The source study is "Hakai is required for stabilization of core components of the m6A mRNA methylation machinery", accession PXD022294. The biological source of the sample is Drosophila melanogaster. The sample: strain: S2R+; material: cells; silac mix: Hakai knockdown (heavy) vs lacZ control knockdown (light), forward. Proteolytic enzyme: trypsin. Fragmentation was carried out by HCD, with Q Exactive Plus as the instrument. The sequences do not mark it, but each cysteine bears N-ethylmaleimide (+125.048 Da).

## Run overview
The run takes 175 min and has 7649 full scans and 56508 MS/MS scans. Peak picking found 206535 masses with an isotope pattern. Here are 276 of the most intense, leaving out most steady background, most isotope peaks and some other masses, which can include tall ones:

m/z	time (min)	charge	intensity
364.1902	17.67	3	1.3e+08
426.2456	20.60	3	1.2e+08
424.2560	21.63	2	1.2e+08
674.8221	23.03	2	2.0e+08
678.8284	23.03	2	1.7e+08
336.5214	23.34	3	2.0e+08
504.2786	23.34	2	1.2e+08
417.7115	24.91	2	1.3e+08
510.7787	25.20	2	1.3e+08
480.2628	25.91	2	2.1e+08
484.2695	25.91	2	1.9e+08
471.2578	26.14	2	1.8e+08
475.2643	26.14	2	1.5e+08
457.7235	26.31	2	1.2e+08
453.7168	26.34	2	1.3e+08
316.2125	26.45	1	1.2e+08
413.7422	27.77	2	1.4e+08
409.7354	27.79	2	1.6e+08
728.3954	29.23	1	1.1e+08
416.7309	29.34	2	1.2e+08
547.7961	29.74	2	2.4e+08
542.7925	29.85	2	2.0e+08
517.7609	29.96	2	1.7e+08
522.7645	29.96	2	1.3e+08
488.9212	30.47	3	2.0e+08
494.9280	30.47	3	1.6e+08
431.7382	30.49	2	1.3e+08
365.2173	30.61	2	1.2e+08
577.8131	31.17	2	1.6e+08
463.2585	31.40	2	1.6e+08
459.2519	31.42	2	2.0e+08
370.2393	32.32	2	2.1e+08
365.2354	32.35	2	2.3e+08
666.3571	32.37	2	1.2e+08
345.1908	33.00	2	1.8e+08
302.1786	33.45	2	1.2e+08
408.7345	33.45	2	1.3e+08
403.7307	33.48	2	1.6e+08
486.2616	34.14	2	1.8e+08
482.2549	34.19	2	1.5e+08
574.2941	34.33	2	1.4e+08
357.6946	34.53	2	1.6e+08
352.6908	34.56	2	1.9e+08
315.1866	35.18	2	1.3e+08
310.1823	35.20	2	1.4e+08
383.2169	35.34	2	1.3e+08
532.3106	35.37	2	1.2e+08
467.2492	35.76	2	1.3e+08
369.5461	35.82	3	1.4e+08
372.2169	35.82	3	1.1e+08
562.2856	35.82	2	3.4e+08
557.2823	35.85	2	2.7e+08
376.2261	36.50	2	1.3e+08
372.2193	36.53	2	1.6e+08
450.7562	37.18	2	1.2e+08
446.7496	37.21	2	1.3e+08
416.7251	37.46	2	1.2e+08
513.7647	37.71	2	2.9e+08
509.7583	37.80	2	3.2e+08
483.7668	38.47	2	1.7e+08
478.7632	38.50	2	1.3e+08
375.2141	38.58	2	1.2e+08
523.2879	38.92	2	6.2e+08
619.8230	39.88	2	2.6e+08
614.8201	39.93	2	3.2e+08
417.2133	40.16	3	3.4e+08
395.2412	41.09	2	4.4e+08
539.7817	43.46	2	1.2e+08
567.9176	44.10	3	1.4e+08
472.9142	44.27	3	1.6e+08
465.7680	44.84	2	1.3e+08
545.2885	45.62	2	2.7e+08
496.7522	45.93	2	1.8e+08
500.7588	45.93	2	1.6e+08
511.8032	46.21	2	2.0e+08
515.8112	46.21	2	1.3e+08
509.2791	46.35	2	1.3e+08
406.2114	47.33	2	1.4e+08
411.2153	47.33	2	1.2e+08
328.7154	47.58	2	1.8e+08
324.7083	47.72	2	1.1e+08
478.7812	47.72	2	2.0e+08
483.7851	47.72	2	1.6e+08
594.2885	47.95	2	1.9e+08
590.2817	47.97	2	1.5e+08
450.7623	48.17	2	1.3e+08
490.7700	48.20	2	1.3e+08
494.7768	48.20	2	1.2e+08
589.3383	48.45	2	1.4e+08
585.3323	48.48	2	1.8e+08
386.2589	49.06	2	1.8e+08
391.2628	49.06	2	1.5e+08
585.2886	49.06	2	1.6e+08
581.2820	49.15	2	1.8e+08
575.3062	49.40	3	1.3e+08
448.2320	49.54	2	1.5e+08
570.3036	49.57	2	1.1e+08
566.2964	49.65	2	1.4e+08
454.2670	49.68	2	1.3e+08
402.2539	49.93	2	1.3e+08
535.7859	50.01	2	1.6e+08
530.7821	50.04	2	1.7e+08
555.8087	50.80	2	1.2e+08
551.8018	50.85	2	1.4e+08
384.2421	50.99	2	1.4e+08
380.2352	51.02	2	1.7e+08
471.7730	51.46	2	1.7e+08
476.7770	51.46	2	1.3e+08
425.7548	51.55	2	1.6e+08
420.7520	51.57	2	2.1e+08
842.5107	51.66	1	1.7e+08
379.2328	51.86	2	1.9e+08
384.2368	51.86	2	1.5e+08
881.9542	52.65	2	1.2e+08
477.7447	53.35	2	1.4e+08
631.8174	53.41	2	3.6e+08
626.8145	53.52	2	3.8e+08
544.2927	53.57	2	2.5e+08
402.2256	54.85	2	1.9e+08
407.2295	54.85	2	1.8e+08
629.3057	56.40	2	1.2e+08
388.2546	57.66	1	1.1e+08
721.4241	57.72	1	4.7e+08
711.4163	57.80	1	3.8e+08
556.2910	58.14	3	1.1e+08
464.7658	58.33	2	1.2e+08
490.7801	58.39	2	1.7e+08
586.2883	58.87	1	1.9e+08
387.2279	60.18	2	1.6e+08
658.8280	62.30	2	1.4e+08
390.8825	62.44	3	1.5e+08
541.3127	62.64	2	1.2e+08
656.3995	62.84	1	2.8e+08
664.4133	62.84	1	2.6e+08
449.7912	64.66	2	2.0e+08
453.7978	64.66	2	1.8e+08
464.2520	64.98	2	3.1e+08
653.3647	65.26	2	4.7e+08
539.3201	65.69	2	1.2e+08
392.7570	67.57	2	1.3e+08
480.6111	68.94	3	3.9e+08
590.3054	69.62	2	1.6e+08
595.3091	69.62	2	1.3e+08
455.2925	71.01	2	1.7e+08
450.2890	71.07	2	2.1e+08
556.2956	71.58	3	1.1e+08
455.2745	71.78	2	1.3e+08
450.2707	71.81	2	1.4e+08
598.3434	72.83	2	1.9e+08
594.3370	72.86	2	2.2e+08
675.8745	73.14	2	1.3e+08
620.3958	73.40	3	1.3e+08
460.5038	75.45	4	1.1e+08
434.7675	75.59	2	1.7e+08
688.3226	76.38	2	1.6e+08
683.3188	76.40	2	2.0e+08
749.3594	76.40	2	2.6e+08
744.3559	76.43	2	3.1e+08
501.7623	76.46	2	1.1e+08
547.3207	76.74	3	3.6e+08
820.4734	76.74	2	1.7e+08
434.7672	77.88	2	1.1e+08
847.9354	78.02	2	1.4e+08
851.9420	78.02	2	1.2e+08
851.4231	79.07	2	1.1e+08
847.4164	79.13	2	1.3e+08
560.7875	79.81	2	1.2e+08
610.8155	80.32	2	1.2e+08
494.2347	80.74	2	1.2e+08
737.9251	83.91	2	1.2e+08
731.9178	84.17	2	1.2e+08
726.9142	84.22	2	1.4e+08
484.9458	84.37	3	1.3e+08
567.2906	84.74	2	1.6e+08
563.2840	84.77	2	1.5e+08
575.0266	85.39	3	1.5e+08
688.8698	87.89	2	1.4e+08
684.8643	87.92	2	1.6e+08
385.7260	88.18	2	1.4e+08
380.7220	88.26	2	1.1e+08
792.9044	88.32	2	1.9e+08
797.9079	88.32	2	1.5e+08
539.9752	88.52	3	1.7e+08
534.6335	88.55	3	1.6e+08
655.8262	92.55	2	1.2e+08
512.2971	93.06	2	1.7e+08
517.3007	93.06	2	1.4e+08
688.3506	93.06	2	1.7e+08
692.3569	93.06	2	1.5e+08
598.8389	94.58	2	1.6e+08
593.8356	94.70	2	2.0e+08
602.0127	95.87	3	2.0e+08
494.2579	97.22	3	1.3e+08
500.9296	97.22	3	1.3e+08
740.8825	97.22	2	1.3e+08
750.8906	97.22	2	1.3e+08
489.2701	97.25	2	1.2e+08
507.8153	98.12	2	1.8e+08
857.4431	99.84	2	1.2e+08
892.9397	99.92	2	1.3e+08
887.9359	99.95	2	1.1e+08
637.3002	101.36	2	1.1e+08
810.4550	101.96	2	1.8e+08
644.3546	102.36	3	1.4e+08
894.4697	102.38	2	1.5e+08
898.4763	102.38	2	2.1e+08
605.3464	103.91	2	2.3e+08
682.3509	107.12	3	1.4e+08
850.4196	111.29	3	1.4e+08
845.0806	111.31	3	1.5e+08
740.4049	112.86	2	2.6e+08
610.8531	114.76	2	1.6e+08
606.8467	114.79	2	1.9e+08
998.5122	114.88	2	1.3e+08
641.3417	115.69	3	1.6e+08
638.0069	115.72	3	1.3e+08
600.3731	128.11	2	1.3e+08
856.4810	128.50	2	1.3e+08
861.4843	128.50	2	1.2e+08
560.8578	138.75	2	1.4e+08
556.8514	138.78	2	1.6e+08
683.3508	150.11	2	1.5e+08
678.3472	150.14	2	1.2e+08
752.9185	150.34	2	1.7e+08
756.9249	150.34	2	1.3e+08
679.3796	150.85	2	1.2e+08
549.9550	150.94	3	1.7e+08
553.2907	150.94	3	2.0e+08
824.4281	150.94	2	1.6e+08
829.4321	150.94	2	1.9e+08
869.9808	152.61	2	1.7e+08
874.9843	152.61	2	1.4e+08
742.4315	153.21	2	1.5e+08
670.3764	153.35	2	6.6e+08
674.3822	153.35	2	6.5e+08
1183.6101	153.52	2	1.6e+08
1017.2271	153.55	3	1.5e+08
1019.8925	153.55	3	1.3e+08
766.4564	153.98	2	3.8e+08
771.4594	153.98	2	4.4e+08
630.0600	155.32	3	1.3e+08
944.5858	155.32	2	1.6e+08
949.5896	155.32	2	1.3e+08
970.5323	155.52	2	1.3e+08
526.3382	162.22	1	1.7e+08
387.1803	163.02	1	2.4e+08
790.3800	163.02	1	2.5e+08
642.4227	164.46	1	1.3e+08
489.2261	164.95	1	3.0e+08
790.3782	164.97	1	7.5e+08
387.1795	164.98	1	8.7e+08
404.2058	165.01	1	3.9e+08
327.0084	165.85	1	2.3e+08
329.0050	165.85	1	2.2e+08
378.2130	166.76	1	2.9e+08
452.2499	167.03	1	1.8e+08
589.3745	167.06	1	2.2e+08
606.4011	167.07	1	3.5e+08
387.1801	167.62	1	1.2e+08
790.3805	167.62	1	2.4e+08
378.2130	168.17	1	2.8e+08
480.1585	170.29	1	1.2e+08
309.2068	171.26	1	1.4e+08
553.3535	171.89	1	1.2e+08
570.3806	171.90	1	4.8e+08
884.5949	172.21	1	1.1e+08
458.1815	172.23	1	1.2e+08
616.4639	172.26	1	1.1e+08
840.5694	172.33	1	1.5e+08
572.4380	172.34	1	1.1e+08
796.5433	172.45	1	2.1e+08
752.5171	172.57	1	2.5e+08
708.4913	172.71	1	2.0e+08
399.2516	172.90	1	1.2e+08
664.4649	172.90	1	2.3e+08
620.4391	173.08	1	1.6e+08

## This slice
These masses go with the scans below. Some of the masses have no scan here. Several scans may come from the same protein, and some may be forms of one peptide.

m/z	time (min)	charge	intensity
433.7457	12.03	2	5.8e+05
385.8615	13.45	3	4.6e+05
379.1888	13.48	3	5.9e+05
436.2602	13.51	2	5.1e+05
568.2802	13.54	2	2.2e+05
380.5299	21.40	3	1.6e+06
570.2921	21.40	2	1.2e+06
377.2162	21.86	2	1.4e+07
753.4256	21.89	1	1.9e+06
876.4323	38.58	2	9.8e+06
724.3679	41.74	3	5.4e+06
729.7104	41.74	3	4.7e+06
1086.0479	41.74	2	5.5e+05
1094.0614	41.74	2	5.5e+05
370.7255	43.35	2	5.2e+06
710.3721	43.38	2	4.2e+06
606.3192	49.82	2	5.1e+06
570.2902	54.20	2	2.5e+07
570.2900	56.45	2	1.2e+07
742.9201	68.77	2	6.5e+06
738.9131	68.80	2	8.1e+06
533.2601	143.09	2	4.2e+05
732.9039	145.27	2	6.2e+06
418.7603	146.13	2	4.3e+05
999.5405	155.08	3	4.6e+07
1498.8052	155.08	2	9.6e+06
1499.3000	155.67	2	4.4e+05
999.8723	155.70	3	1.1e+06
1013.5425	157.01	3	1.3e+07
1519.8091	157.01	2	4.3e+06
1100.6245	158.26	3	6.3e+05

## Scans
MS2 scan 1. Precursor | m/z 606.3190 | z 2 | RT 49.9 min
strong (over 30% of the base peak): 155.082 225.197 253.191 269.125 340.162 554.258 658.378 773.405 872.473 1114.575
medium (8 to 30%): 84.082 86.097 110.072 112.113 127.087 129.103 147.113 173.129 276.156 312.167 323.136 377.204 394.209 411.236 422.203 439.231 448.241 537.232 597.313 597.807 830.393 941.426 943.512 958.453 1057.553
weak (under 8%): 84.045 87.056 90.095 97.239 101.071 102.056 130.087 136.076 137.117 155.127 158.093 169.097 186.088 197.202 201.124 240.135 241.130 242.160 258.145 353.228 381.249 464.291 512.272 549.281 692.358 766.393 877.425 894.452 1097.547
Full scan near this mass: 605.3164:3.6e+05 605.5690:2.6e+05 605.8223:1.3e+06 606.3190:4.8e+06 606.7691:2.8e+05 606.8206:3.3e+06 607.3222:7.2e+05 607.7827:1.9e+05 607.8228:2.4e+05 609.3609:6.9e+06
Peak identities: y1 +K (147.113), y2 +E (276.156), y3 +T (377.204), y4 +A (448.241), y6 +PL (658.378), y7 +D (773.405), y8 +V (872.473), y9 +A (943.512), y10 +N (1057.553), y11 +G (1114.575), b2 +PG (155.082), b3 +N (269.125), b4 +A (340.162), b5 +V (439.231), b6 +D (554.258), y1-H2O (129.103), y1-NH3 (130.087), y2-H2O (258.145), y11-NH3 (1097.547), y11-NH3 2+ (549.281), b4-NH3 (323.136), b5-NH3 (422.203), b6-NH3 (537.232), a2 (127.087), a3 (241.130), a4 (312.167), a5 (411.236), prec-H2O 2+ (597.313), prec-NH3 2+ (597.807), internal-NA-CO (158.093), internal-NA (186.088), internal-PLATE (512.272), Imm-E-H2O (84.045), Imm-K-NH3 (84.082), Imm-L/I (86.097), Imm-N (87.056), Imm-E (102.056)
Possible sequences:
#1 PGNAVDPLATEK - 99%
Source protein: Translation initiation factor eIF2B subunit delta (eIF2Bdelta, Q9W1Q8)

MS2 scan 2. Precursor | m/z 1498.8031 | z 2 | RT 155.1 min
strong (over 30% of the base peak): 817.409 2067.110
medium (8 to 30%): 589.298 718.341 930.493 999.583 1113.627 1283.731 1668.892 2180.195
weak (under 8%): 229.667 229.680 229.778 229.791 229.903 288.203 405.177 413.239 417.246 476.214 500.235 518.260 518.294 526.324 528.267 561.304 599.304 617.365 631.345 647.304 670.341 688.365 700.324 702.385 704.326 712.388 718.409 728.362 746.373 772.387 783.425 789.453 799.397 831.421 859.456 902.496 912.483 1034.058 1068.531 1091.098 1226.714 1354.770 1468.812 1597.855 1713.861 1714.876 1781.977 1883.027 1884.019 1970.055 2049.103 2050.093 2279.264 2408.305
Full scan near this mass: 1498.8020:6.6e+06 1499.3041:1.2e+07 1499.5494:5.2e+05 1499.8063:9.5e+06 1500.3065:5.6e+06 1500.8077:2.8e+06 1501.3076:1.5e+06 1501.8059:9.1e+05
Peak identities: y2 +LR (288.203), y3 +E (417.246), y4 +T (518.294), y5 +V (617.365), y6 +T (718.409), y7 +A (789.453), y9 +PI (999.583), y10 +N (1113.627), y11 +L (1226.714), y12 +G (1283.731), y13 +A (1354.770), y14 +N (1468.812), y15 +E (1597.855), y16 +A (1668.892), y17 +L (1781.977), y18 +T (1883.027), y19 +S (1970.055), y20 +P (2067.110), y20 2+ (1034.058), y21 +I (2180.195), y22 +V (2279.264), y23 +E (2408.305), b4 (405.177), b5 +A (476.214), b6 +L (589.298), b7 +E (718.341), b8 +V (817.409), b9 +I (930.493), b17 (1713.861), y20-H2O (2049.103), y20-NH3 (2050.093), b7-H2O (700.324), b8-H2O (799.397), b9-H2O (912.483), a6 (561.304), a9 (902.496), internal-ALEV (413.239), internal-PSTLAE (599.304), b17 13C (1714.876), y18 13C (1884.019)
Possible sequences:
#1 AFADALEVIPSTLAENAGLNPIATVTELR - 99%
Source protein: T-complex protein 1 subunit delta (CCT4, Q9VK69)

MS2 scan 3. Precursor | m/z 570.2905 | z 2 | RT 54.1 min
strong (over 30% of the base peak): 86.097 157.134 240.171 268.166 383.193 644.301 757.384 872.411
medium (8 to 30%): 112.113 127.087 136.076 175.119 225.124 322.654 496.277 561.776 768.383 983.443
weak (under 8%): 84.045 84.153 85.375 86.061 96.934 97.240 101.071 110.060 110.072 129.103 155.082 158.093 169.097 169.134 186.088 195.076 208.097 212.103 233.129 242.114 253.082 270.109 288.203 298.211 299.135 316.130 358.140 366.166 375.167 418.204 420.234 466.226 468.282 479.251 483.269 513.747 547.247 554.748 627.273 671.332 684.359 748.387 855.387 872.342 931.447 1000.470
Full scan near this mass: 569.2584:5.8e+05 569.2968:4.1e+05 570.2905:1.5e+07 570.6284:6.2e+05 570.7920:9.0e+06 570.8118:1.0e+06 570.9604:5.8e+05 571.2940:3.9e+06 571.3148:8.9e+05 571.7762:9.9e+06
Peak identities: none made
Possible sequences: none found

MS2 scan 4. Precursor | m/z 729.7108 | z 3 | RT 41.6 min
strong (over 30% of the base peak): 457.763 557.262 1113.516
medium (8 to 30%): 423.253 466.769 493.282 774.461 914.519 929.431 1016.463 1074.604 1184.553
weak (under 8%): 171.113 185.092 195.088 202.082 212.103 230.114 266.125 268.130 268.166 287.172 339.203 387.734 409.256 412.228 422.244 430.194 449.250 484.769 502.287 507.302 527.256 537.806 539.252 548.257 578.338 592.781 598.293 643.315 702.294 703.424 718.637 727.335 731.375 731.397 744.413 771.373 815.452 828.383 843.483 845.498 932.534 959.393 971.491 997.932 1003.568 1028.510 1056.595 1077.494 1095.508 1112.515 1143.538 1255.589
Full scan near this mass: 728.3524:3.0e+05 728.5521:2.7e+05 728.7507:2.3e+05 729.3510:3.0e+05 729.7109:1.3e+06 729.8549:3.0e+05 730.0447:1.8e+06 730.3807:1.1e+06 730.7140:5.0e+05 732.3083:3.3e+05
Peak identities: y3 +QEK(+8) (412.228), y4 +D (527.256), y5 +A (598.293), y6 +E (727.335), y7 +T (828.383), y8 +T (929.431), y9 +S (1016.463), y10 +P (1113.516), y10 2+ (557.262), y11 +A (1184.553), y11 2+ (592.781), y12 +A (1255.589), b2 +VA (171.113), b5 +EK(+8)A (507.302), b7 +PV (703.424), b8 +A (774.461), b8 2+ (387.734), b9 +A (845.498), b9 2+ (423.253), b10 +S (932.534), b10 2+ (466.769), b11 +A (1003.568), b11 2+ (502.287), b12 +A (1074.604), b12 2+ (537.806), y10-H2O (1095.508), y10-H2O 2+ (548.257), b10-H2O (914.519), b10-H2O 2+ (457.763), b11-H2O 2+ (493.282), b12-H2O (1056.595), internal-PS (185.092), internal-AAS-H2O (212.103), internal-AAS (230.114), internal-APV (268.166), internal-APVA (339.203)
Possible sequences:
#1 VAEK(+8)APVAASAAPSTTEADQEK(+8) - 99%
Source protein: Translation initiation factor eIF2B subunit delta (eIF2Bdelta, Q9W1Q8)

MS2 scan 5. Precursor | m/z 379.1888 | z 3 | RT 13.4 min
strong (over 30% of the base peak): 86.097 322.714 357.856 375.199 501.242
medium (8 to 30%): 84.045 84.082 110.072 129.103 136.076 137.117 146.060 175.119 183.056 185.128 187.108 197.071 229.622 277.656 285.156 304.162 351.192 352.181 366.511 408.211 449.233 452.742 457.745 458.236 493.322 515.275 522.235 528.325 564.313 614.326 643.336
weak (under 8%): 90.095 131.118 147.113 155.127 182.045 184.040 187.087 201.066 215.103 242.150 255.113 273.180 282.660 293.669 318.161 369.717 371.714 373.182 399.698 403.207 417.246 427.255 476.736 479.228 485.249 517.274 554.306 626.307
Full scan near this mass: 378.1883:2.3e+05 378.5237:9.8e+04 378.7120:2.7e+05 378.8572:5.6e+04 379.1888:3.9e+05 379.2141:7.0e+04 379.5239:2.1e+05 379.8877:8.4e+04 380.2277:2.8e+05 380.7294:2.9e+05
Peak identities: y1 +R (175.119), y2 +E (304.162), y3 +A (375.199), y4 +M(ox) (522.235), y5 2+ +I (318.161), b3 +TRD (373.182), b4 +Q (501.242), b5 +I (614.326), y4-CH4SO (458.236), prec-CH4SO 3+ (357.856), Imm-E-H2O (84.045), Imm-L/I (86.097)
Possible sequences:
#1 TRDQIM(ox)AER - 99%
Source protein: Translation initiation factor eIF2B subunit delta (eIF2Bdelta, Q9W1Q8)

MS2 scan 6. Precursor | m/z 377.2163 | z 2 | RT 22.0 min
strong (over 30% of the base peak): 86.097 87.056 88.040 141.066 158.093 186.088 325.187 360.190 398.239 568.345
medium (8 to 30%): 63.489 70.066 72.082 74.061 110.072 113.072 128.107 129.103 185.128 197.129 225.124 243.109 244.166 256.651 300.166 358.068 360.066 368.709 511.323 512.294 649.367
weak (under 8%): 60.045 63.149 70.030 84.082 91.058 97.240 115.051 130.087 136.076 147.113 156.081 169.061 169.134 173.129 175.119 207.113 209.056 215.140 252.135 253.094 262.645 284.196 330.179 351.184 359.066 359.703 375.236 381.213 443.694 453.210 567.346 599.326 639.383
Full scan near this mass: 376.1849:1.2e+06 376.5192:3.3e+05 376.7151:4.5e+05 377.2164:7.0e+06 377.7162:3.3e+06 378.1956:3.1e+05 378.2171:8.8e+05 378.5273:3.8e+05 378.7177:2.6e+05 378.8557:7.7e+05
Peak identities: y1 +R(+10) (185.128), y2 +V (284.196), y3 +N (398.239), y4 +I (511.323), y5 +G (568.345), y6 +A (639.383), b2 +NA (186.088), b3 +G (243.109), y3-NH3 (381.213), b2-NH3 (169.061), b5-NH3 (453.210), a1 (87.056), a2 (158.093), Imm-V (72.082), Imm-L/I (86.097)
Possible sequences:
#1 NAGINVR(+10) - 99%
Source protein: T-complex protein 1 subunit delta (CCT4, Q9VK69)

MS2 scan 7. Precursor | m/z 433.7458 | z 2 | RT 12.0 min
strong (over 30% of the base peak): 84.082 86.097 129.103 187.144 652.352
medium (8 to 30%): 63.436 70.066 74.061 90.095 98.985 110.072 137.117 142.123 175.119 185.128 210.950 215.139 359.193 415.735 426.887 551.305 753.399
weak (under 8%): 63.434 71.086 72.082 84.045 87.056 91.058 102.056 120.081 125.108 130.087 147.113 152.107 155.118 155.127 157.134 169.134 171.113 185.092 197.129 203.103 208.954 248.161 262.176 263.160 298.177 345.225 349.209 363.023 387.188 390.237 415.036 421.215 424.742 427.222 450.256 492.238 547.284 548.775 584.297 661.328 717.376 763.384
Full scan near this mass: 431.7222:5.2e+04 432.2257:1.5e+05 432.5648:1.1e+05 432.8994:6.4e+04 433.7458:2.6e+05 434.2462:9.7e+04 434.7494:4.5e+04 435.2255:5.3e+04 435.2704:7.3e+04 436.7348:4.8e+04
Peak identities: y1 +K (147.113), y2 +T (248.161), y3 +T (349.209), y4 +T (450.256), y5 +T (551.305), y6 +T (652.352), y7 +T (753.399), b2 +LT (215.139), y1-H2O (129.103), y1-NH3 (130.087), b2-H2O (197.129), b3-H2O (298.177), a2 (187.144), prec-H2O 2+ (424.742), internal-TT-H2O (185.092), internal-TT (203.103), Imm-T (74.061), Imm-K-NH3 (84.082), Imm-L/I (86.097)
Possible sequences:
#1 LTTTTTTK - 99%
Source protein: Translation initiation factor eIF2B subunit delta (eIF2Bdelta, Q9W1Q8)

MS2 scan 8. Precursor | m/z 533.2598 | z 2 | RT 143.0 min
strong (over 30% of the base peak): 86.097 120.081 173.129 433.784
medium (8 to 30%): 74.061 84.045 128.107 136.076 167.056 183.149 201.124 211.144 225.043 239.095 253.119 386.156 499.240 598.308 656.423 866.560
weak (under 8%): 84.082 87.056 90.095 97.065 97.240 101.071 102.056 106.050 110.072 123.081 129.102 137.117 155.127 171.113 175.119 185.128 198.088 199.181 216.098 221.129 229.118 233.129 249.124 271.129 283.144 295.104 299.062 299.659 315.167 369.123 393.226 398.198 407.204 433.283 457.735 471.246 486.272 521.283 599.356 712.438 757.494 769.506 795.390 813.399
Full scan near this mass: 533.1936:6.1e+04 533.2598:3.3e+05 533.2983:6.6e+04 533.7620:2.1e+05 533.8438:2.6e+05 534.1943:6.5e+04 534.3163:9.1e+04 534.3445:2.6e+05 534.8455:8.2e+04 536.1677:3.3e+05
Peak identities: y1 +S (106.050), y2 +F (253.119), y7 (795.390), b2 +(ac)-ID (271.129), b3 +D (386.156), b4 +I (499.240), b5 +V (598.308), b7 +NT (813.399), a1 (128.107), a4 (471.246), internal-VNT (315.167), Imm-T (74.061), Imm-L/I (86.097), Imm-N (87.056), Imm-F (120.081)
Possible sequences:
#1 (ac)-IDDIVNTFS - 65%
Source protein: T-complex protein 1 subunit delta (CCT4, Q9VK69), if the peptide is right

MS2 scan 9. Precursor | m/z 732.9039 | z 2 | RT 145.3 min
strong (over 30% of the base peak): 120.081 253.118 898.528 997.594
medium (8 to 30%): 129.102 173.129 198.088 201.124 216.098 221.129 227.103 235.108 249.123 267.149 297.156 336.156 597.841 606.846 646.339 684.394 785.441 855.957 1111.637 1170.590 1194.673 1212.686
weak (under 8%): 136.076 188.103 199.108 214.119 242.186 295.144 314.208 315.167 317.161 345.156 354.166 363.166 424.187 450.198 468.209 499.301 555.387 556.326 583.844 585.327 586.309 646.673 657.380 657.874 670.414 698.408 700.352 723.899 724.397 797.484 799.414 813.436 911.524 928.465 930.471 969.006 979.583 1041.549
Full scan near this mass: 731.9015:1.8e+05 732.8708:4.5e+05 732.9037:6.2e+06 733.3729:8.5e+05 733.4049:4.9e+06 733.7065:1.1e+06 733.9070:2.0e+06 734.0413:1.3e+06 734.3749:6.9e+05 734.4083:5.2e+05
Peak identities: y2 +FS (253.118), y3 +T (354.166), y4 +N (468.209), b2 +SI (201.124), b3 +L (314.208), b5 +KI (555.387), b6 +D (670.414), b7 +D (785.441), b8 +I (898.528), b9 +V (997.594), b9 2+ (499.301), b10 +N (1111.637), b10 2+ (556.326), b11 +T (1212.686), b11 2+ (606.846), y2-H2O (235.108), y3-H2O (336.156), y4-H2O (450.198), b9-H2O (979.583), b11-H2O (1194.673), b11-H2O 2+ (597.841), a2 (173.129), prec-H2O 2+ (723.899), internal-NT-CO (188.103), internal-NT-H2O (198.088), internal-VN (214.119), internal-NT (216.098), internal-TF-CO (221.129), internal-LK (242.186), internal-TF (249.123), internal-VNT-H2O (297.156), internal-VNT (315.167), internal-NTF-H2O (345.156), internal-NTF (363.166), Imm-F (120.081), prec-H2O 2+ 13C (724.397)
Possible sequences:
#1 SILKIDDIVNTFS - 99%
Source protein: T-complex protein 1 subunit delta (CCT4, Q9VK69)

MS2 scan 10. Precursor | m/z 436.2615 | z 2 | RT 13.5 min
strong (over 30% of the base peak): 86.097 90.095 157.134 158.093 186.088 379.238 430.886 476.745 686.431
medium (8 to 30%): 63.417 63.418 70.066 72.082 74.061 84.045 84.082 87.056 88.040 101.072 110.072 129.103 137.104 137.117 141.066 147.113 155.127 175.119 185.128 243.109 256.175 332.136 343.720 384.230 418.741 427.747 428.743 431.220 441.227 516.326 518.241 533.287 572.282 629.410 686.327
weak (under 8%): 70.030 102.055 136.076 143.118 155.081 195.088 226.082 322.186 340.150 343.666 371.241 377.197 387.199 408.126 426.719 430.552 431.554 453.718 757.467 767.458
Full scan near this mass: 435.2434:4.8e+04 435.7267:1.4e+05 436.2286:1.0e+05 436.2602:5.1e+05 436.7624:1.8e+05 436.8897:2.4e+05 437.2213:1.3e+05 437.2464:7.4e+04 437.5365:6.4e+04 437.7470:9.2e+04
Against scan 6, the neutral mass is about 118.09 Da heavier. Recurring here: scan 6's b2 and b3. Shifted by that mass: scan 6's y3 to 516.326 (y4 here), y4 to 629.410 (y5 here), y5 to 686.431 (y6 here), y6 to 757.467 (y7 here).
Peak identities: y1 +K (147.113), y4 +NVR (516.326), y5 +I (629.410), y6 +G (686.431), y6 2+ (343.720), y7 +A (757.467), y7 2+ (379.238), b2 +NA (186.088), b3 +G (243.109), y1-H2O (129.103), b3-NH3 (226.082), a1 (87.056), a2 (158.093), prec-NH3 2+ (427.747), internal-VR (256.175), Imm-V (72.082), Imm-K-NH3 (84.082), Imm-L/I (86.097)
Possible sequences:
#1 NAGINVRK - 99%
Source protein: T-complex protein 1 subunit delta (CCT4, Q9VK69)

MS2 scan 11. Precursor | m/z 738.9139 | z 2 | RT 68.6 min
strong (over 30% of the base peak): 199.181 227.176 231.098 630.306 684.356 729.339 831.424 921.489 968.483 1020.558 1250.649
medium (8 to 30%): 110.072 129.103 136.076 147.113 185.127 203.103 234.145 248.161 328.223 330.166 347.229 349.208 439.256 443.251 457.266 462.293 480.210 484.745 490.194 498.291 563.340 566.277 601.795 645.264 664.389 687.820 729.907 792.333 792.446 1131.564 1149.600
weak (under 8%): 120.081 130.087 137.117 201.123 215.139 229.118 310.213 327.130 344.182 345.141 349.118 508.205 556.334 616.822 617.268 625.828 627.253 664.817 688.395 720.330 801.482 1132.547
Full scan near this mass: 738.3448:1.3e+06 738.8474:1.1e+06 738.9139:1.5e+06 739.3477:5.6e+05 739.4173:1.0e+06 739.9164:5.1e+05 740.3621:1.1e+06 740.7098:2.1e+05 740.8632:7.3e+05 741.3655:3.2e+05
Peak identities: y1 +K (147.113), y2 +T (248.161), y3 +T (349.208), y4 +I (462.293), y5 +T (563.340), y6 +T (664.389), y7 +Q (792.446), y8 +E (921.489), y9 +V (1020.558), y10 +E (1149.600), y11 +T (1250.649), y11 2+ (625.828), b2 +II (227.176), b3 +T (328.223), b4 +E (457.266), b5 +V (556.334), y1-H2O (129.103), y1-NH3 (130.087), y11-H2O 2+ (616.822), b3-H2O (310.213), b4-H2O (439.256), a2 (199.181), prec-H2O 2+ (729.907), internal-EV-CO (201.123), internal-TT (203.103), internal-IT (215.139), internal-EV (229.118), internal-TE (231.098), internal-TEV (330.166), internal-ITE (344.182), internal-ITEV (443.251)
Possible sequences:
#1 IITEVEQTTITTK - 99%
Source protein: Translation initiation factor eIF2B subunit delta (eIF2Bdelta, Q9W1Q8)

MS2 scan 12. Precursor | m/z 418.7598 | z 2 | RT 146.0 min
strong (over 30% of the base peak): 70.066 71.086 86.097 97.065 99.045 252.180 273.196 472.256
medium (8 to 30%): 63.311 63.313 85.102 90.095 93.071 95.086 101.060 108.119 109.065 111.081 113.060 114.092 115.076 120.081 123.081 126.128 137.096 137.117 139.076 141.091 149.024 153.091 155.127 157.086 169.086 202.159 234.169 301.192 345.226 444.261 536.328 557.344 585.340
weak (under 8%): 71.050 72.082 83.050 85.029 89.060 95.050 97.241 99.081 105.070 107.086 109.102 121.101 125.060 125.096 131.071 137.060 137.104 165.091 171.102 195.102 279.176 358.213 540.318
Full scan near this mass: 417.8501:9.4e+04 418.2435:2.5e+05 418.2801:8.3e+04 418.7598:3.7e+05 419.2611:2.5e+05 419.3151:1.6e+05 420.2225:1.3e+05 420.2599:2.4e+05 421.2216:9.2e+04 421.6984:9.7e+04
Peak identities: y1 +K(+8) (155.127), y2 +P (252.180), b3 +LFP (358.213), b4 +N (472.256), b5 +L (585.340), y1-H2O (137.117), y2-H2O (234.169), a4 (444.261), a5 (557.344), Imm-P (70.066), Imm-L/I (86.097), Imm-F (120.081)
Possible sequences:
#1 LFPNLPK(+8) - 90%
Source protein: Transporter (Dmel\CG10804, B7Z122)

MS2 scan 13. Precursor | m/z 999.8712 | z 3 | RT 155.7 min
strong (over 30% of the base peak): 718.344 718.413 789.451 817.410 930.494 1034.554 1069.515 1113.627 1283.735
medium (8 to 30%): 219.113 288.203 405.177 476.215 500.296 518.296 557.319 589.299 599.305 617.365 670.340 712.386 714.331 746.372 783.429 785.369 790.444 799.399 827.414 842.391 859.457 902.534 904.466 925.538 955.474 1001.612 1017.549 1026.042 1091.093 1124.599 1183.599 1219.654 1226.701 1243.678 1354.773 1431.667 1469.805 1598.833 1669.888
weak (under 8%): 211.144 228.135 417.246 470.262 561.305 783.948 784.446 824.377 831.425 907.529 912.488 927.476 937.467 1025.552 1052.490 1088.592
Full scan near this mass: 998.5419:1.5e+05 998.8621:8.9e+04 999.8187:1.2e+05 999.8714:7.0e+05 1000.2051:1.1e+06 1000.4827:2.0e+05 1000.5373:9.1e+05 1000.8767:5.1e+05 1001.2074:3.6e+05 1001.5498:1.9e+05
Against scan 2, the neutral mass is about 1.00 Da heavier. Shared peaks include scan 2's y4, y5, y6, y7, y10, y11, y12 and y13. Shifted by that mass, divided by the ion's charge: scan 2's y14 to 1469.805, y15 to 1598.833, y16 to 1669.888, y20 2+ to 1034.554.
Peak identities: y2 +LR (288.203), y3 +E (417.246), y4 +T (518.296), y5 +V (617.365), y6 +T (718.413), y7 +A (789.451), y8 +I (902.534), y9 2+ +P (500.296), y10 +N (1113.627), y10 2+ (557.319), y11 +L (1226.701), y12 +G (1283.735), y13 +A (1354.773), y14 +N(deam) (1469.805), y15 +E (1598.833), y16 +A (1669.888), y20 2+ (1034.554), y21 2+ +I (1091.093), b2 +AF (219.113), b4 +AD (405.177), b5 +A (476.215), b6 +L (589.299), b7 +E (718.344), b8 +V (817.410), b9 +I (930.494), y20-H2O 2+ (1025.552), y20-NH3 2+ (1026.042), b8-H2O (799.399), b9-H2O (912.488), a6 (561.305), internal-IP (211.144), internal-LN (228.135), internal-PSTLA (470.262), internal-PSTLAE (599.305)
Possible sequences:
#1 AFADALEVIPSTLAEN(deam)AGLNPIATVTELR - 99%
Source protein: T-complex protein 1 subunit delta (CCT4, Q9VK69)

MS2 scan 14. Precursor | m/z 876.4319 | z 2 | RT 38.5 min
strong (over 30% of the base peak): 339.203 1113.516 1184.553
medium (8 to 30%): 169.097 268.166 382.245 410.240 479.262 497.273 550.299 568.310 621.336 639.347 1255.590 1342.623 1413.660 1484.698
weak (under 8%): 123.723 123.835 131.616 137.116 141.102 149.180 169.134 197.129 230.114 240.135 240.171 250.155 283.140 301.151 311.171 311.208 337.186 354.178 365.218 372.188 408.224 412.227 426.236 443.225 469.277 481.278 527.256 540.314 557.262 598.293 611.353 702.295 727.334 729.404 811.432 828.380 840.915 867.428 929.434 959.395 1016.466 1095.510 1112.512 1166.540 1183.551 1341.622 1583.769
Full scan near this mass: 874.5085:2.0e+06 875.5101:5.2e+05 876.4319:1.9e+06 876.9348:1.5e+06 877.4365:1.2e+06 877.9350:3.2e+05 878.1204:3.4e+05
Compared with scan 4, the neutral mass is about 435.26 Da lighter. The peaks in common include scan 4's y6, y7, y8, y9, y10, y10 2+, y11 and y12. Shifted by that mass: that scan's b7 to 268.166 (b3 here), b8 to 339.203 (b4 here), b9 to 410.240 (b5 here), b10 to 497.273 (b6 here), b11 to 568.310 (b7 here).
Peak identities: y3 +QEK(+8) (412.227), y4 +D (527.256), y5 +A (598.293), y6 +E (727.334), y7 +T (828.380), y8 +T (929.434), y9 +S (1016.466), y10 +P (1113.516), y10 2+ (557.262), y11 +A (1184.553), y12 +A (1255.590), y13 +S (1342.623), y14 +A (1413.660), y15 +A (1484.698), y16 +V (1583.769), y17 2+ +P (840.915), b2 +AP (169.097), b3 +V (268.166), b4 +A (339.203), b5 +A (410.240), b6 +S (497.273), b7 +A (568.310), b8 +A (639.347), y1-H2O (137.116), y10-H2O (1095.510), y11-H2O (1166.540), b3-H2O (250.155), b6-H2O (479.262), b7-H2O (550.299), b8-H2O (621.336), a2 (141.102), a3 (240.171), a4 (311.208), a5 (382.245), a6 (469.277), a7 (540.314), a8 (611.353), prec-H2O 2+ (867.428), internal-PV-CO (169.134), internal-PV (197.129), internal-AAS (230.114), internal-AAP (240.135), internal-AASA (301.151), internal-PVAAS (426.236)
Possible sequences:
#1 APVAASAAPSTTEADQEK(+8) - 99%
Source protein: Translation initiation factor eIF2B subunit delta (eIF2Bdelta, Q9W1Q8)

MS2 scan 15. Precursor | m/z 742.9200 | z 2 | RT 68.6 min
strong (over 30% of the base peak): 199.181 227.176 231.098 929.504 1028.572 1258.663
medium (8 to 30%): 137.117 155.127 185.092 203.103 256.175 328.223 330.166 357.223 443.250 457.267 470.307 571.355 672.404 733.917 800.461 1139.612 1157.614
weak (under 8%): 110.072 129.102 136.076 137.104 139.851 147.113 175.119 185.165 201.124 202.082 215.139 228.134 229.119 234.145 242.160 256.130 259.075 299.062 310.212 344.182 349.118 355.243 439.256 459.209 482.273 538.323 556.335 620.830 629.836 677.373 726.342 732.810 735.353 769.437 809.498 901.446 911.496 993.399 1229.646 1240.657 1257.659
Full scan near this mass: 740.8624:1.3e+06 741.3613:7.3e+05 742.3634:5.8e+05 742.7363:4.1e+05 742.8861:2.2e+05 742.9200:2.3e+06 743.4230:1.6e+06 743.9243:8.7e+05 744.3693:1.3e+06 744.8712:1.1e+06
Compared with scan 11, this peptide measures about 8.01 Da heavier. Recurring here: that scan's b2, b3, b4 and b5. Moved by the same mass: scan 11's y1 to 155.127, y2 to 256.175, y3 to 357.223, y4 to 470.307, y5 to 571.355.
Peak identities: y1 +K(+8) (155.127), y2 +T (256.175), y3 +T (357.223), y4 +I (470.307), y5 +T (571.355), y6 +T (672.404), y7 +Q (800.461), y8 +E (929.504), y9 +V (1028.572), y10 +E (1157.614), y11 +T (1258.663), y11 2+ (629.836), b2 +II (227.176), b3 +T (328.223), b4 +E (457.267), b5 +V (556.335), y1-H2O (137.117), y8-H2O (911.496), y10-H2O (1139.612), y11-H2O (1240.657), y11-H2O 2+ (620.830), y12-H2O 2+ (677.373), b3-H2O (310.212), b4-H2O (439.256), b5-H2O (538.323), a2 (199.181), prec-H2O 2+ (733.917), internal-TT-H2O (185.092), internal-EV-CO (201.124), internal-TT (203.103), internal-IT (215.139), internal-EV (229.119), internal-TE (231.098), internal-TEV (330.166), internal-ITE (344.182), internal-ITEV (443.250), internal-TEVE (459.209)
Possible sequences:
#1 IITEVEQTTITTK(+8) - 99%
Source protein: Translation initiation factor eIF2B subunit delta (eIF2Bdelta, Q9W1Q8)

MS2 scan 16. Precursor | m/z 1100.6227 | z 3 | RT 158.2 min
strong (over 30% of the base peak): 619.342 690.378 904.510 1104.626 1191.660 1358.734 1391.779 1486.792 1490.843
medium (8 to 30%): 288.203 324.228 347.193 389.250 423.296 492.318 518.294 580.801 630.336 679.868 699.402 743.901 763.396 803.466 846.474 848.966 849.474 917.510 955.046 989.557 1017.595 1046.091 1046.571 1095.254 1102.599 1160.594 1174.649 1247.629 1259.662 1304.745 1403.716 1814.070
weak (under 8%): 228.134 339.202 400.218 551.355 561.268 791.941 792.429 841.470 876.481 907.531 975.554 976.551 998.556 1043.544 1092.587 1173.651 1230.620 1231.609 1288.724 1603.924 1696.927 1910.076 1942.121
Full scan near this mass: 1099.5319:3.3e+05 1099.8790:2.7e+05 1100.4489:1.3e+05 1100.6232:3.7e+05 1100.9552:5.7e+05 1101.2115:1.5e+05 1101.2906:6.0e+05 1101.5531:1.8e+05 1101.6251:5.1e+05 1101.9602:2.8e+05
Peak identities: y2 +IR (288.203), y3 +T (389.250), y4 +E (518.294), y5 +T (619.342), y6 +A (690.378), y7 +L (803.466), y8 +T (904.510), y9 +I (1017.595), y10 +S (1104.626), y11 +S (1191.660), y12 +I (1304.745), y13 +S (1391.779), y14 +V (1490.843), y15 +L (1603.924), y17 +PL (1814.070), y17 2+ (907.531), y18 +Q (1942.121), b7 (699.402), b8 +F (846.474), b9 +A (917.510), b11 +EN (1160.594), b11 2+ (580.801), b12 +V (1259.662), b12 2+ (630.336), b13 +V (1358.734), b13 2+ (679.868), b14 +Q (1486.792), b14 2+ (743.901), b15 2+ +P (792.429), b16 +L (1696.927), b16 2+ (848.966), b18 2+ +LV (955.046), b19 2+ +S (998.556), y11-H2O (1173.651), b19-H2O 2+ (989.557), b20-H2O 2+ (1046.091), internal-VQ (228.134), internal-PLL (324.228), internal-QPL (339.202), internal-PLLV (423.296), b16 2+ 13C (849.474)
Possible sequences:
#1 KGAITDIFAENVVQPLLVSISSITLATETIR - 99%
Source protein: T-complex protein 1 subunit delta (CCT4, Q9VK69)

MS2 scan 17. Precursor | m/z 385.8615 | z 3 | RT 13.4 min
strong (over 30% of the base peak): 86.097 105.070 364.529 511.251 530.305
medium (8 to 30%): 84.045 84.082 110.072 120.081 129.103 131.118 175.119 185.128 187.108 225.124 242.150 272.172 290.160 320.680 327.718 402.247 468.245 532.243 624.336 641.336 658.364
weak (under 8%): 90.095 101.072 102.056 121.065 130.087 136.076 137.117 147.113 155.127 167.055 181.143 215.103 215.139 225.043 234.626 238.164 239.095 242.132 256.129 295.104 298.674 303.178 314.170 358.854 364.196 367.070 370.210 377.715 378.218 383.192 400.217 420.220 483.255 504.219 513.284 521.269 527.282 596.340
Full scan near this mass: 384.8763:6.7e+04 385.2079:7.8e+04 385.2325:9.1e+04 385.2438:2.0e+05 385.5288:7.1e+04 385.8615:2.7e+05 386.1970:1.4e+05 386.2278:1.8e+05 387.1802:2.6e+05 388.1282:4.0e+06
Peak identities: y1 +R(+10) (185.128), y2 +E (314.170), y4 +M(ox)A (532.243), b3 +TR(+10)D (383.192), b4 +Q (511.251), b4 2+ (256.129), b5 +I (624.336), y4-CH4SO (468.245), a4 (483.255), a5 (596.340), prec-CH4SO 3+ (364.529), Imm-E-H2O (84.045), Imm-L/I (86.097), Imm-Q (101.072), Imm-E (102.056)
Possible sequences:
#1 TR(+10)DQIM(ox)AER(+10) - 95%
Source protein: Translation initiation factor eIF2B subunit delta (eIF2Bdelta, Q9W1Q8)

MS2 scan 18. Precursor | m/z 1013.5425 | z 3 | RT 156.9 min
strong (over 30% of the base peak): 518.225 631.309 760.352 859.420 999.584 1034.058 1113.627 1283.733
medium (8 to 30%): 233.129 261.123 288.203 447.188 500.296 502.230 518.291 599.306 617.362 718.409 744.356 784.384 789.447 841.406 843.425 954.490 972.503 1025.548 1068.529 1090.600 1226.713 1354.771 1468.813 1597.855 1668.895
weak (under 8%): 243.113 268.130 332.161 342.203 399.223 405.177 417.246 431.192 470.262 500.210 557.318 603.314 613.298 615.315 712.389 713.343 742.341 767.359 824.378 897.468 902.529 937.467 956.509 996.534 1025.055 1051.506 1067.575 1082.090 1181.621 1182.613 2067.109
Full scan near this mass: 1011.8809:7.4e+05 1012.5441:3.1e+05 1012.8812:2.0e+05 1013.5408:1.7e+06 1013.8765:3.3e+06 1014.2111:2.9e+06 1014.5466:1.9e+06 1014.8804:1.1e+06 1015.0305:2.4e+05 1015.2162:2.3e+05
Against scan 2, the neutral mass is about 42.01 Da heavier. Recurring here: that scan's y11, y12, y13, y14, y15, y16, y20 and y20 2+. Moved by the same mass: scan 2's b4 to 447.188, b5 to 518.225, b6 to 631.309, b7 to 760.352, b8 to 859.420.
Peak identities: y2 +LR (288.203), y3 +E (417.246), y4 +T (518.291), y5 +V (617.362), y6 +T (718.409), y7 +A (789.447), y8 +I (902.529), y9 +P (999.584), y9 2+ (500.296), y10 +N (1113.627), y10 2+ (557.318), y11 +L (1226.713), y12 +G (1283.733), y13 +A (1354.771), y14 +N (1468.813), y15 +E (1597.855), y16 +A (1668.895), y20 (2067.109), y20 2+ (1034.058), y21 2+ +I (1090.600), b2 +(ac)-AF (261.123), b3 +A (332.161), b4 +D (447.188), b5 +A (518.225), b6 +L (631.309), b7 +E (760.352), b8 +V (859.420), b9 +I (972.503), y20-H2O 2+ (1025.055), y20-NH3 2+ (1025.548), y21-NH3 2+ (1082.090), b2-H2O (243.113), b5-H2O (500.210), b6-H2O (613.298), b7-H2O (742.341), b8-H2O (841.406), b9-H2O (954.490), a2 (233.129), a6 (603.314), internal-LEV (342.203), internal-IPST (399.223), internal-FADA (405.177), internal-PSTLA (470.262), internal-PSTLAE (599.306)
Possible sequences:
#1 (ac)-AFADALEVIPSTLAENAGLNPIATVTELR - 85%
Source protein: T-complex protein 1 subunit delta (CCT4, Q9VK69)

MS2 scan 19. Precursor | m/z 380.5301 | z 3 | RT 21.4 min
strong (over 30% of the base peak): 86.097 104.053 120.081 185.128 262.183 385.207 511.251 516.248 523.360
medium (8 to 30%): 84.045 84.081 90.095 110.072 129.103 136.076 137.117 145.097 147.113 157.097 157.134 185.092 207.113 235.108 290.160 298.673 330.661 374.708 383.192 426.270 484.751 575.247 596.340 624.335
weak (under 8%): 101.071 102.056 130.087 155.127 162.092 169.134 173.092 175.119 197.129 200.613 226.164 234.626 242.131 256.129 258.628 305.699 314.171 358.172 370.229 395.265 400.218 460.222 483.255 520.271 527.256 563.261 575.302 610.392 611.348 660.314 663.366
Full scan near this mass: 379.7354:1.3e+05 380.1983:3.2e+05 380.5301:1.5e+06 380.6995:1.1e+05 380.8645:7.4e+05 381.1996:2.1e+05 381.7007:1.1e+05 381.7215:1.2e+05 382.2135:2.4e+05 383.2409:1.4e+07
Against scan 17, this peptide measures about 15.99 Da lighter. Shared peaks include that scan's b3, b4, b4 2+, b5, y1 and y2. Moved by the same mass: scan 17's y4 to 516.248.
Peak identities: y1 +R(+10) (185.128), y2 +E (314.171), y3 +A (385.207), y4 +M (516.248), y4 2+ (258.628), b3 +TR(+10)D (383.192), b4 +Q (511.251), b4 2+ (256.129), b5 +I (624.335), a4 (483.255), a5 (596.340), Imm-E-H2O (84.045), Imm-L/I (86.097), Imm-Q (101.071), Imm-E (102.056), Imm-M (104.053)
Possible sequences:
#1 TR(+10)DQIMAER(+10) - 99%
Source protein: Translation initiation factor eIF2B subunit delta (eIF2Bdelta, Q9W1Q8)

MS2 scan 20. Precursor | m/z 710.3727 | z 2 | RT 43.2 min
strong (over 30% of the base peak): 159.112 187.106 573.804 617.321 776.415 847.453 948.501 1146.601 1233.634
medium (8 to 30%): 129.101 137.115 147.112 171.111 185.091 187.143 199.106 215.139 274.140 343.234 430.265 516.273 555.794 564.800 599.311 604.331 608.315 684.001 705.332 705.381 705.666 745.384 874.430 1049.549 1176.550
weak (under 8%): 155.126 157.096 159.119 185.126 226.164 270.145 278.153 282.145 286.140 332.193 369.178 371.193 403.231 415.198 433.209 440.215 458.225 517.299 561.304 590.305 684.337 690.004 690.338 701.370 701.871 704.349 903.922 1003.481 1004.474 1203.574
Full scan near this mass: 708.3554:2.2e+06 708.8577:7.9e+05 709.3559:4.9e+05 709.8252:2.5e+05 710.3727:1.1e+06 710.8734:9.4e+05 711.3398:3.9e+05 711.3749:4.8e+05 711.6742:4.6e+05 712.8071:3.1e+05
Peak identities: y1 +K (147.112), y3 +PV (343.234), y4 +S (430.265), y5 +S (517.299), y6 +S (604.331), y7 +T (705.381), y8 +A (776.415), y9 +A (847.453), y10 +T (948.501), y11 +T (1049.549), y12 +P (1146.601), y12 2+ (573.804), y13 +S (1233.634), y13 2+ (617.321), b2 +SV (187.106), b3 +S (274.140), b4 +P (371.193), y1-H2O (129.101), y11-H2O 2+ (516.273), y12-H2O 2+ (564.800), y13-H2O 2+ (608.315), a2 (159.112), prec-H2O 2+ (701.370), internal-SP-CO (157.096), internal-PT-CO (171.111), internal-SP (185.091), internal-PT (199.106), internal-SPT (286.140), prec-H2O 2+ 13C (701.871)
Possible sequences:
#1 SVSPTTAATSSSPVK - 99%
Source protein: Translation initiation factor eIF2B subunit delta (eIF2Bdelta, Q9W1Q8)

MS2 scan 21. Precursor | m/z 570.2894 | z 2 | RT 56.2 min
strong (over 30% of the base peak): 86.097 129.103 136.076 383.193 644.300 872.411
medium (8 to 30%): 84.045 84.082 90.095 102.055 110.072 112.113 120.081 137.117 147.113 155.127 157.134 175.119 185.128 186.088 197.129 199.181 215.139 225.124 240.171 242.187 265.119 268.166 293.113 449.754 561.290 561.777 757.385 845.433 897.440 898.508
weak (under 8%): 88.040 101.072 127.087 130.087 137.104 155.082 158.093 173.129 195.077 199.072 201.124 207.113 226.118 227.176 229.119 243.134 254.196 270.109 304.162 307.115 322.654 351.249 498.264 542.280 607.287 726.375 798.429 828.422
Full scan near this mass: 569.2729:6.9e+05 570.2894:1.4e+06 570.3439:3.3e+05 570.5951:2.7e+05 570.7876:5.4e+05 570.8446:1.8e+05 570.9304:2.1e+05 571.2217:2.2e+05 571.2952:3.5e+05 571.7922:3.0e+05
Peak identities: none made
Possible sequences: unidentified

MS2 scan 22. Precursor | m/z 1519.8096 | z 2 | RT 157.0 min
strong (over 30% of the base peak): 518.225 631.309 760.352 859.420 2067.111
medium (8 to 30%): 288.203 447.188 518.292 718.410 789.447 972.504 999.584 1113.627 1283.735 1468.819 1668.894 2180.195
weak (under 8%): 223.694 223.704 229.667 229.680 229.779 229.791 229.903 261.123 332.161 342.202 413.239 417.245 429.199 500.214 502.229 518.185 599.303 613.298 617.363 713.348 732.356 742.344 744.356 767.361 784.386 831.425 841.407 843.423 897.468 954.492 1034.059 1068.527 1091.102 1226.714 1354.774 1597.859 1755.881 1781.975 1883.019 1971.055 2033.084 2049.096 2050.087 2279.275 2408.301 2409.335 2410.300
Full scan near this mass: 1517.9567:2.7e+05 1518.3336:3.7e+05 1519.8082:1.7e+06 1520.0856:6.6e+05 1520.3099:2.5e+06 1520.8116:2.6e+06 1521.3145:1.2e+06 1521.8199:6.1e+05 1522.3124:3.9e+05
The same neutral mass as scan 18, at another charge and at about the same time. Recurring here: scan 18's y11, y12, y13, y14, y15, y16, y20 and y20 2+.
Peak identities: y2 +LR (288.203), y3 +E (417.245), y4 +T (518.292), y5 +V (617.363), y6 +T (718.410), y7 +A (789.447), y9 +PI (999.584), y10 +N (1113.627), y11 +L (1226.714), y12 +G (1283.735), y13 +A (1354.774), y14 +N (1468.819), y15 +E (1597.859), y16 +A (1668.894), y17 +L (1781.975), y18 +T (1883.019), y20 +PS (2067.111), y20 2+ (1034.059), y21 +I (2180.195), y22 +V (2279.275), y23 +E (2408.301), b2 +(ac)-AF (261.123), b3 +A (332.161), b4 +D (447.188), b5 +A (518.225), b6 +L (631.309), b7 +E (760.352), b8 +V (859.420), b9 +I (972.504), b17 (1755.881), y20-H2O (2049.096), y20-NH3 (2050.087), b5-H2O (500.214), b6-H2O (613.298), b7-H2O (742.344), b8-H2O (841.407), b9-H2O (954.492), a7 (732.356), a8 (831.425), internal-LEV (342.202), internal-ALEV (413.239), internal-DALE (429.199), internal-PSTLAE (599.303)
Possible sequences:
#1 (ac)-AFADALEVIPSTLAENAGLNPIATVTELR - 90%
Source protein: T-complex protein 1 subunit delta (CCT4, Q9VK69)

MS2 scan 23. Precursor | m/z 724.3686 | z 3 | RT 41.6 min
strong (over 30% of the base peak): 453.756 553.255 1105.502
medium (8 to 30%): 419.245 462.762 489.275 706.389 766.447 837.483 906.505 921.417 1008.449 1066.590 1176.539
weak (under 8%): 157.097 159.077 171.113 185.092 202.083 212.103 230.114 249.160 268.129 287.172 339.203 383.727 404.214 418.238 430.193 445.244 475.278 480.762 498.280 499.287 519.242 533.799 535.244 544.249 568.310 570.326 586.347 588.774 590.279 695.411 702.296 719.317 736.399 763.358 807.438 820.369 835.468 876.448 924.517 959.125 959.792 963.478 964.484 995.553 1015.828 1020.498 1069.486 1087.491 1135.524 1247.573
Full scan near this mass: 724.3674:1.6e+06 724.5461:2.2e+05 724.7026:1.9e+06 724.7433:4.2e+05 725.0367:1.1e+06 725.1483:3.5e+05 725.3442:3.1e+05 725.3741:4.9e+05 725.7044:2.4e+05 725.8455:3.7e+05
Peak identities: y3 +QEK (404.214), y4 +D (519.242), y5 +A (590.279), y6 +E (719.317), y7 +T (820.369), y8 +T (921.417), y9 +S (1008.449), y10 +P (1105.502), y10 2+ (553.255), y11 +A (1176.539), y11 2+ (588.774), y12 +A (1247.573), b2 +VA (171.113), b5 +EKA (499.287), b7 +PV (695.411), b8 +A (766.447), b8 2+ (383.727), b9 +A (837.483), b9 2+ (419.245), b10 +S (924.517), b10 2+ (462.762), b11 +A (995.553), b11 2+ (498.280), b12 +A (1066.590), b12 2+ (533.799), y6-NH3 (702.296), y10-H2O (1087.491), y10-H2O 2+ (544.249), b7-H2O 2+ (339.203), b10-H2O (906.505), b10-H2O 2+ (453.756), b11-H2O 2+ (489.275), internal-PS-CO (157.097), internal-AS (159.077), internal-PS (185.092), internal-AAS-H2O (212.103), internal-AAS (230.114)
Possible sequences:
#1 VAEKAPVAASAAPSTTEADQEK - 99%
Source protein: Translation initiation factor eIF2B subunit delta (eIF2Bdelta, Q9W1Q8)

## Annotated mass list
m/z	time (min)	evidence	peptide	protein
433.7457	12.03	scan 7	LTTTTTTK	eIF2Bdelta
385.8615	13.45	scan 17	TR(+10)DQIM(ox)AER(+10)	eIF2Bdelta
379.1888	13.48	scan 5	TRDQIM(ox)AER	eIF2Bdelta
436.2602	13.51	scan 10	NAGINVRK	CCT4
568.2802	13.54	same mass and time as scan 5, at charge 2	TRDQIM(ox)AER	eIF2Bdelta
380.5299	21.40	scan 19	TR(+10)DQIMAER(+10)	eIF2Bdelta
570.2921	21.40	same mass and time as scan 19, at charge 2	TR(+10)DQIMAER(+10)	eIF2Bdelta
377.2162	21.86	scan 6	NAGINVR(+10)	CCT4
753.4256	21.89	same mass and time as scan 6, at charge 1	NAGINVR(+10)	CCT4
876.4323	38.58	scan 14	APVAASAAPSTTEADQEK(+8)	eIF2Bdelta
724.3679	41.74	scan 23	VAEKAPVAASAAPSTTEADQEK	eIF2Bdelta
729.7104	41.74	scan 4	VAEK(+8)APVAASAAPSTTEADQEK(+8)	eIF2Bdelta
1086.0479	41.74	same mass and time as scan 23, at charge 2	VAEKAPVAASAAPSTTEADQEK	eIF2Bdelta
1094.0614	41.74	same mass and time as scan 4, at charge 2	VAEK(+8)APVAASAAPSTTEADQEK(+8)	eIF2Bdelta
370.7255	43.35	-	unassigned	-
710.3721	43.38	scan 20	SVSPTTAATSSSPVK	eIF2Bdelta
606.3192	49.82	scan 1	PGNAVDPLATEK	eIF2Bdelta
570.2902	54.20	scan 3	unassigned	-
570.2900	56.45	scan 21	unassigned	-
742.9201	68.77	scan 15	IITEVEQTTITTK(+8)	eIF2Bdelta
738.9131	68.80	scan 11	IITEVEQTTITTK	eIF2Bdelta
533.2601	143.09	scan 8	(ac)-IDDIVNTFS (uncertain)	CCT4, if the peptide is right
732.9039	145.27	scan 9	SILKIDDIVNTFS	CCT4
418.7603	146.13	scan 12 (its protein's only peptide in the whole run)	LFPNLPK(+8)	Transporter (B7Z122) (rests on one peptide)
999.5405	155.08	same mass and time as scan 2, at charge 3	AFADALEVIPSTLAENAGLNPIATVTELR	CCT4
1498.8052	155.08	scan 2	AFADALEVIPSTLAENAGLNPIATVTELR	CCT4
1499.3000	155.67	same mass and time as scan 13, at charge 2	AFADALEVIPSTLAEN(deam)AGLNPIATVTELR	CCT4
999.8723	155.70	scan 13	AFADALEVIPSTLAEN(deam)AGLNPIATVTELR	CCT4
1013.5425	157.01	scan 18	(ac)-AFADALEVIPSTLAENAGLNPIATVTELR	CCT4
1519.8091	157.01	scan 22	(ac)-AFADALEVIPSTLAENAGLNPIATVTELR	CCT4
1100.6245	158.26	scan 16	KGAITDIFAENVVQPLLVSISSITLATETIR	CCT4

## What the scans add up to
- Scans 1, 4, 5, 7, 11, 14, 15, 17, 19, 20 and 23: 7 peptides of Translation initiation factor eIF2B subunit delta (eIF2Bdelta, Q9W1Q8). These scans cover residues 52-72, 108-128, 191-212 and 260-274 of its 626 residues.
- Scans 2, 6, 9, 10, 13, 16, 18 and 22: 5 peptides of T-complex protein 1 subunit delta (CCT4, Q9VK69). These scans cover residues 446-474 and 483-533 of its 533 residues. Scan 8 may belong here too.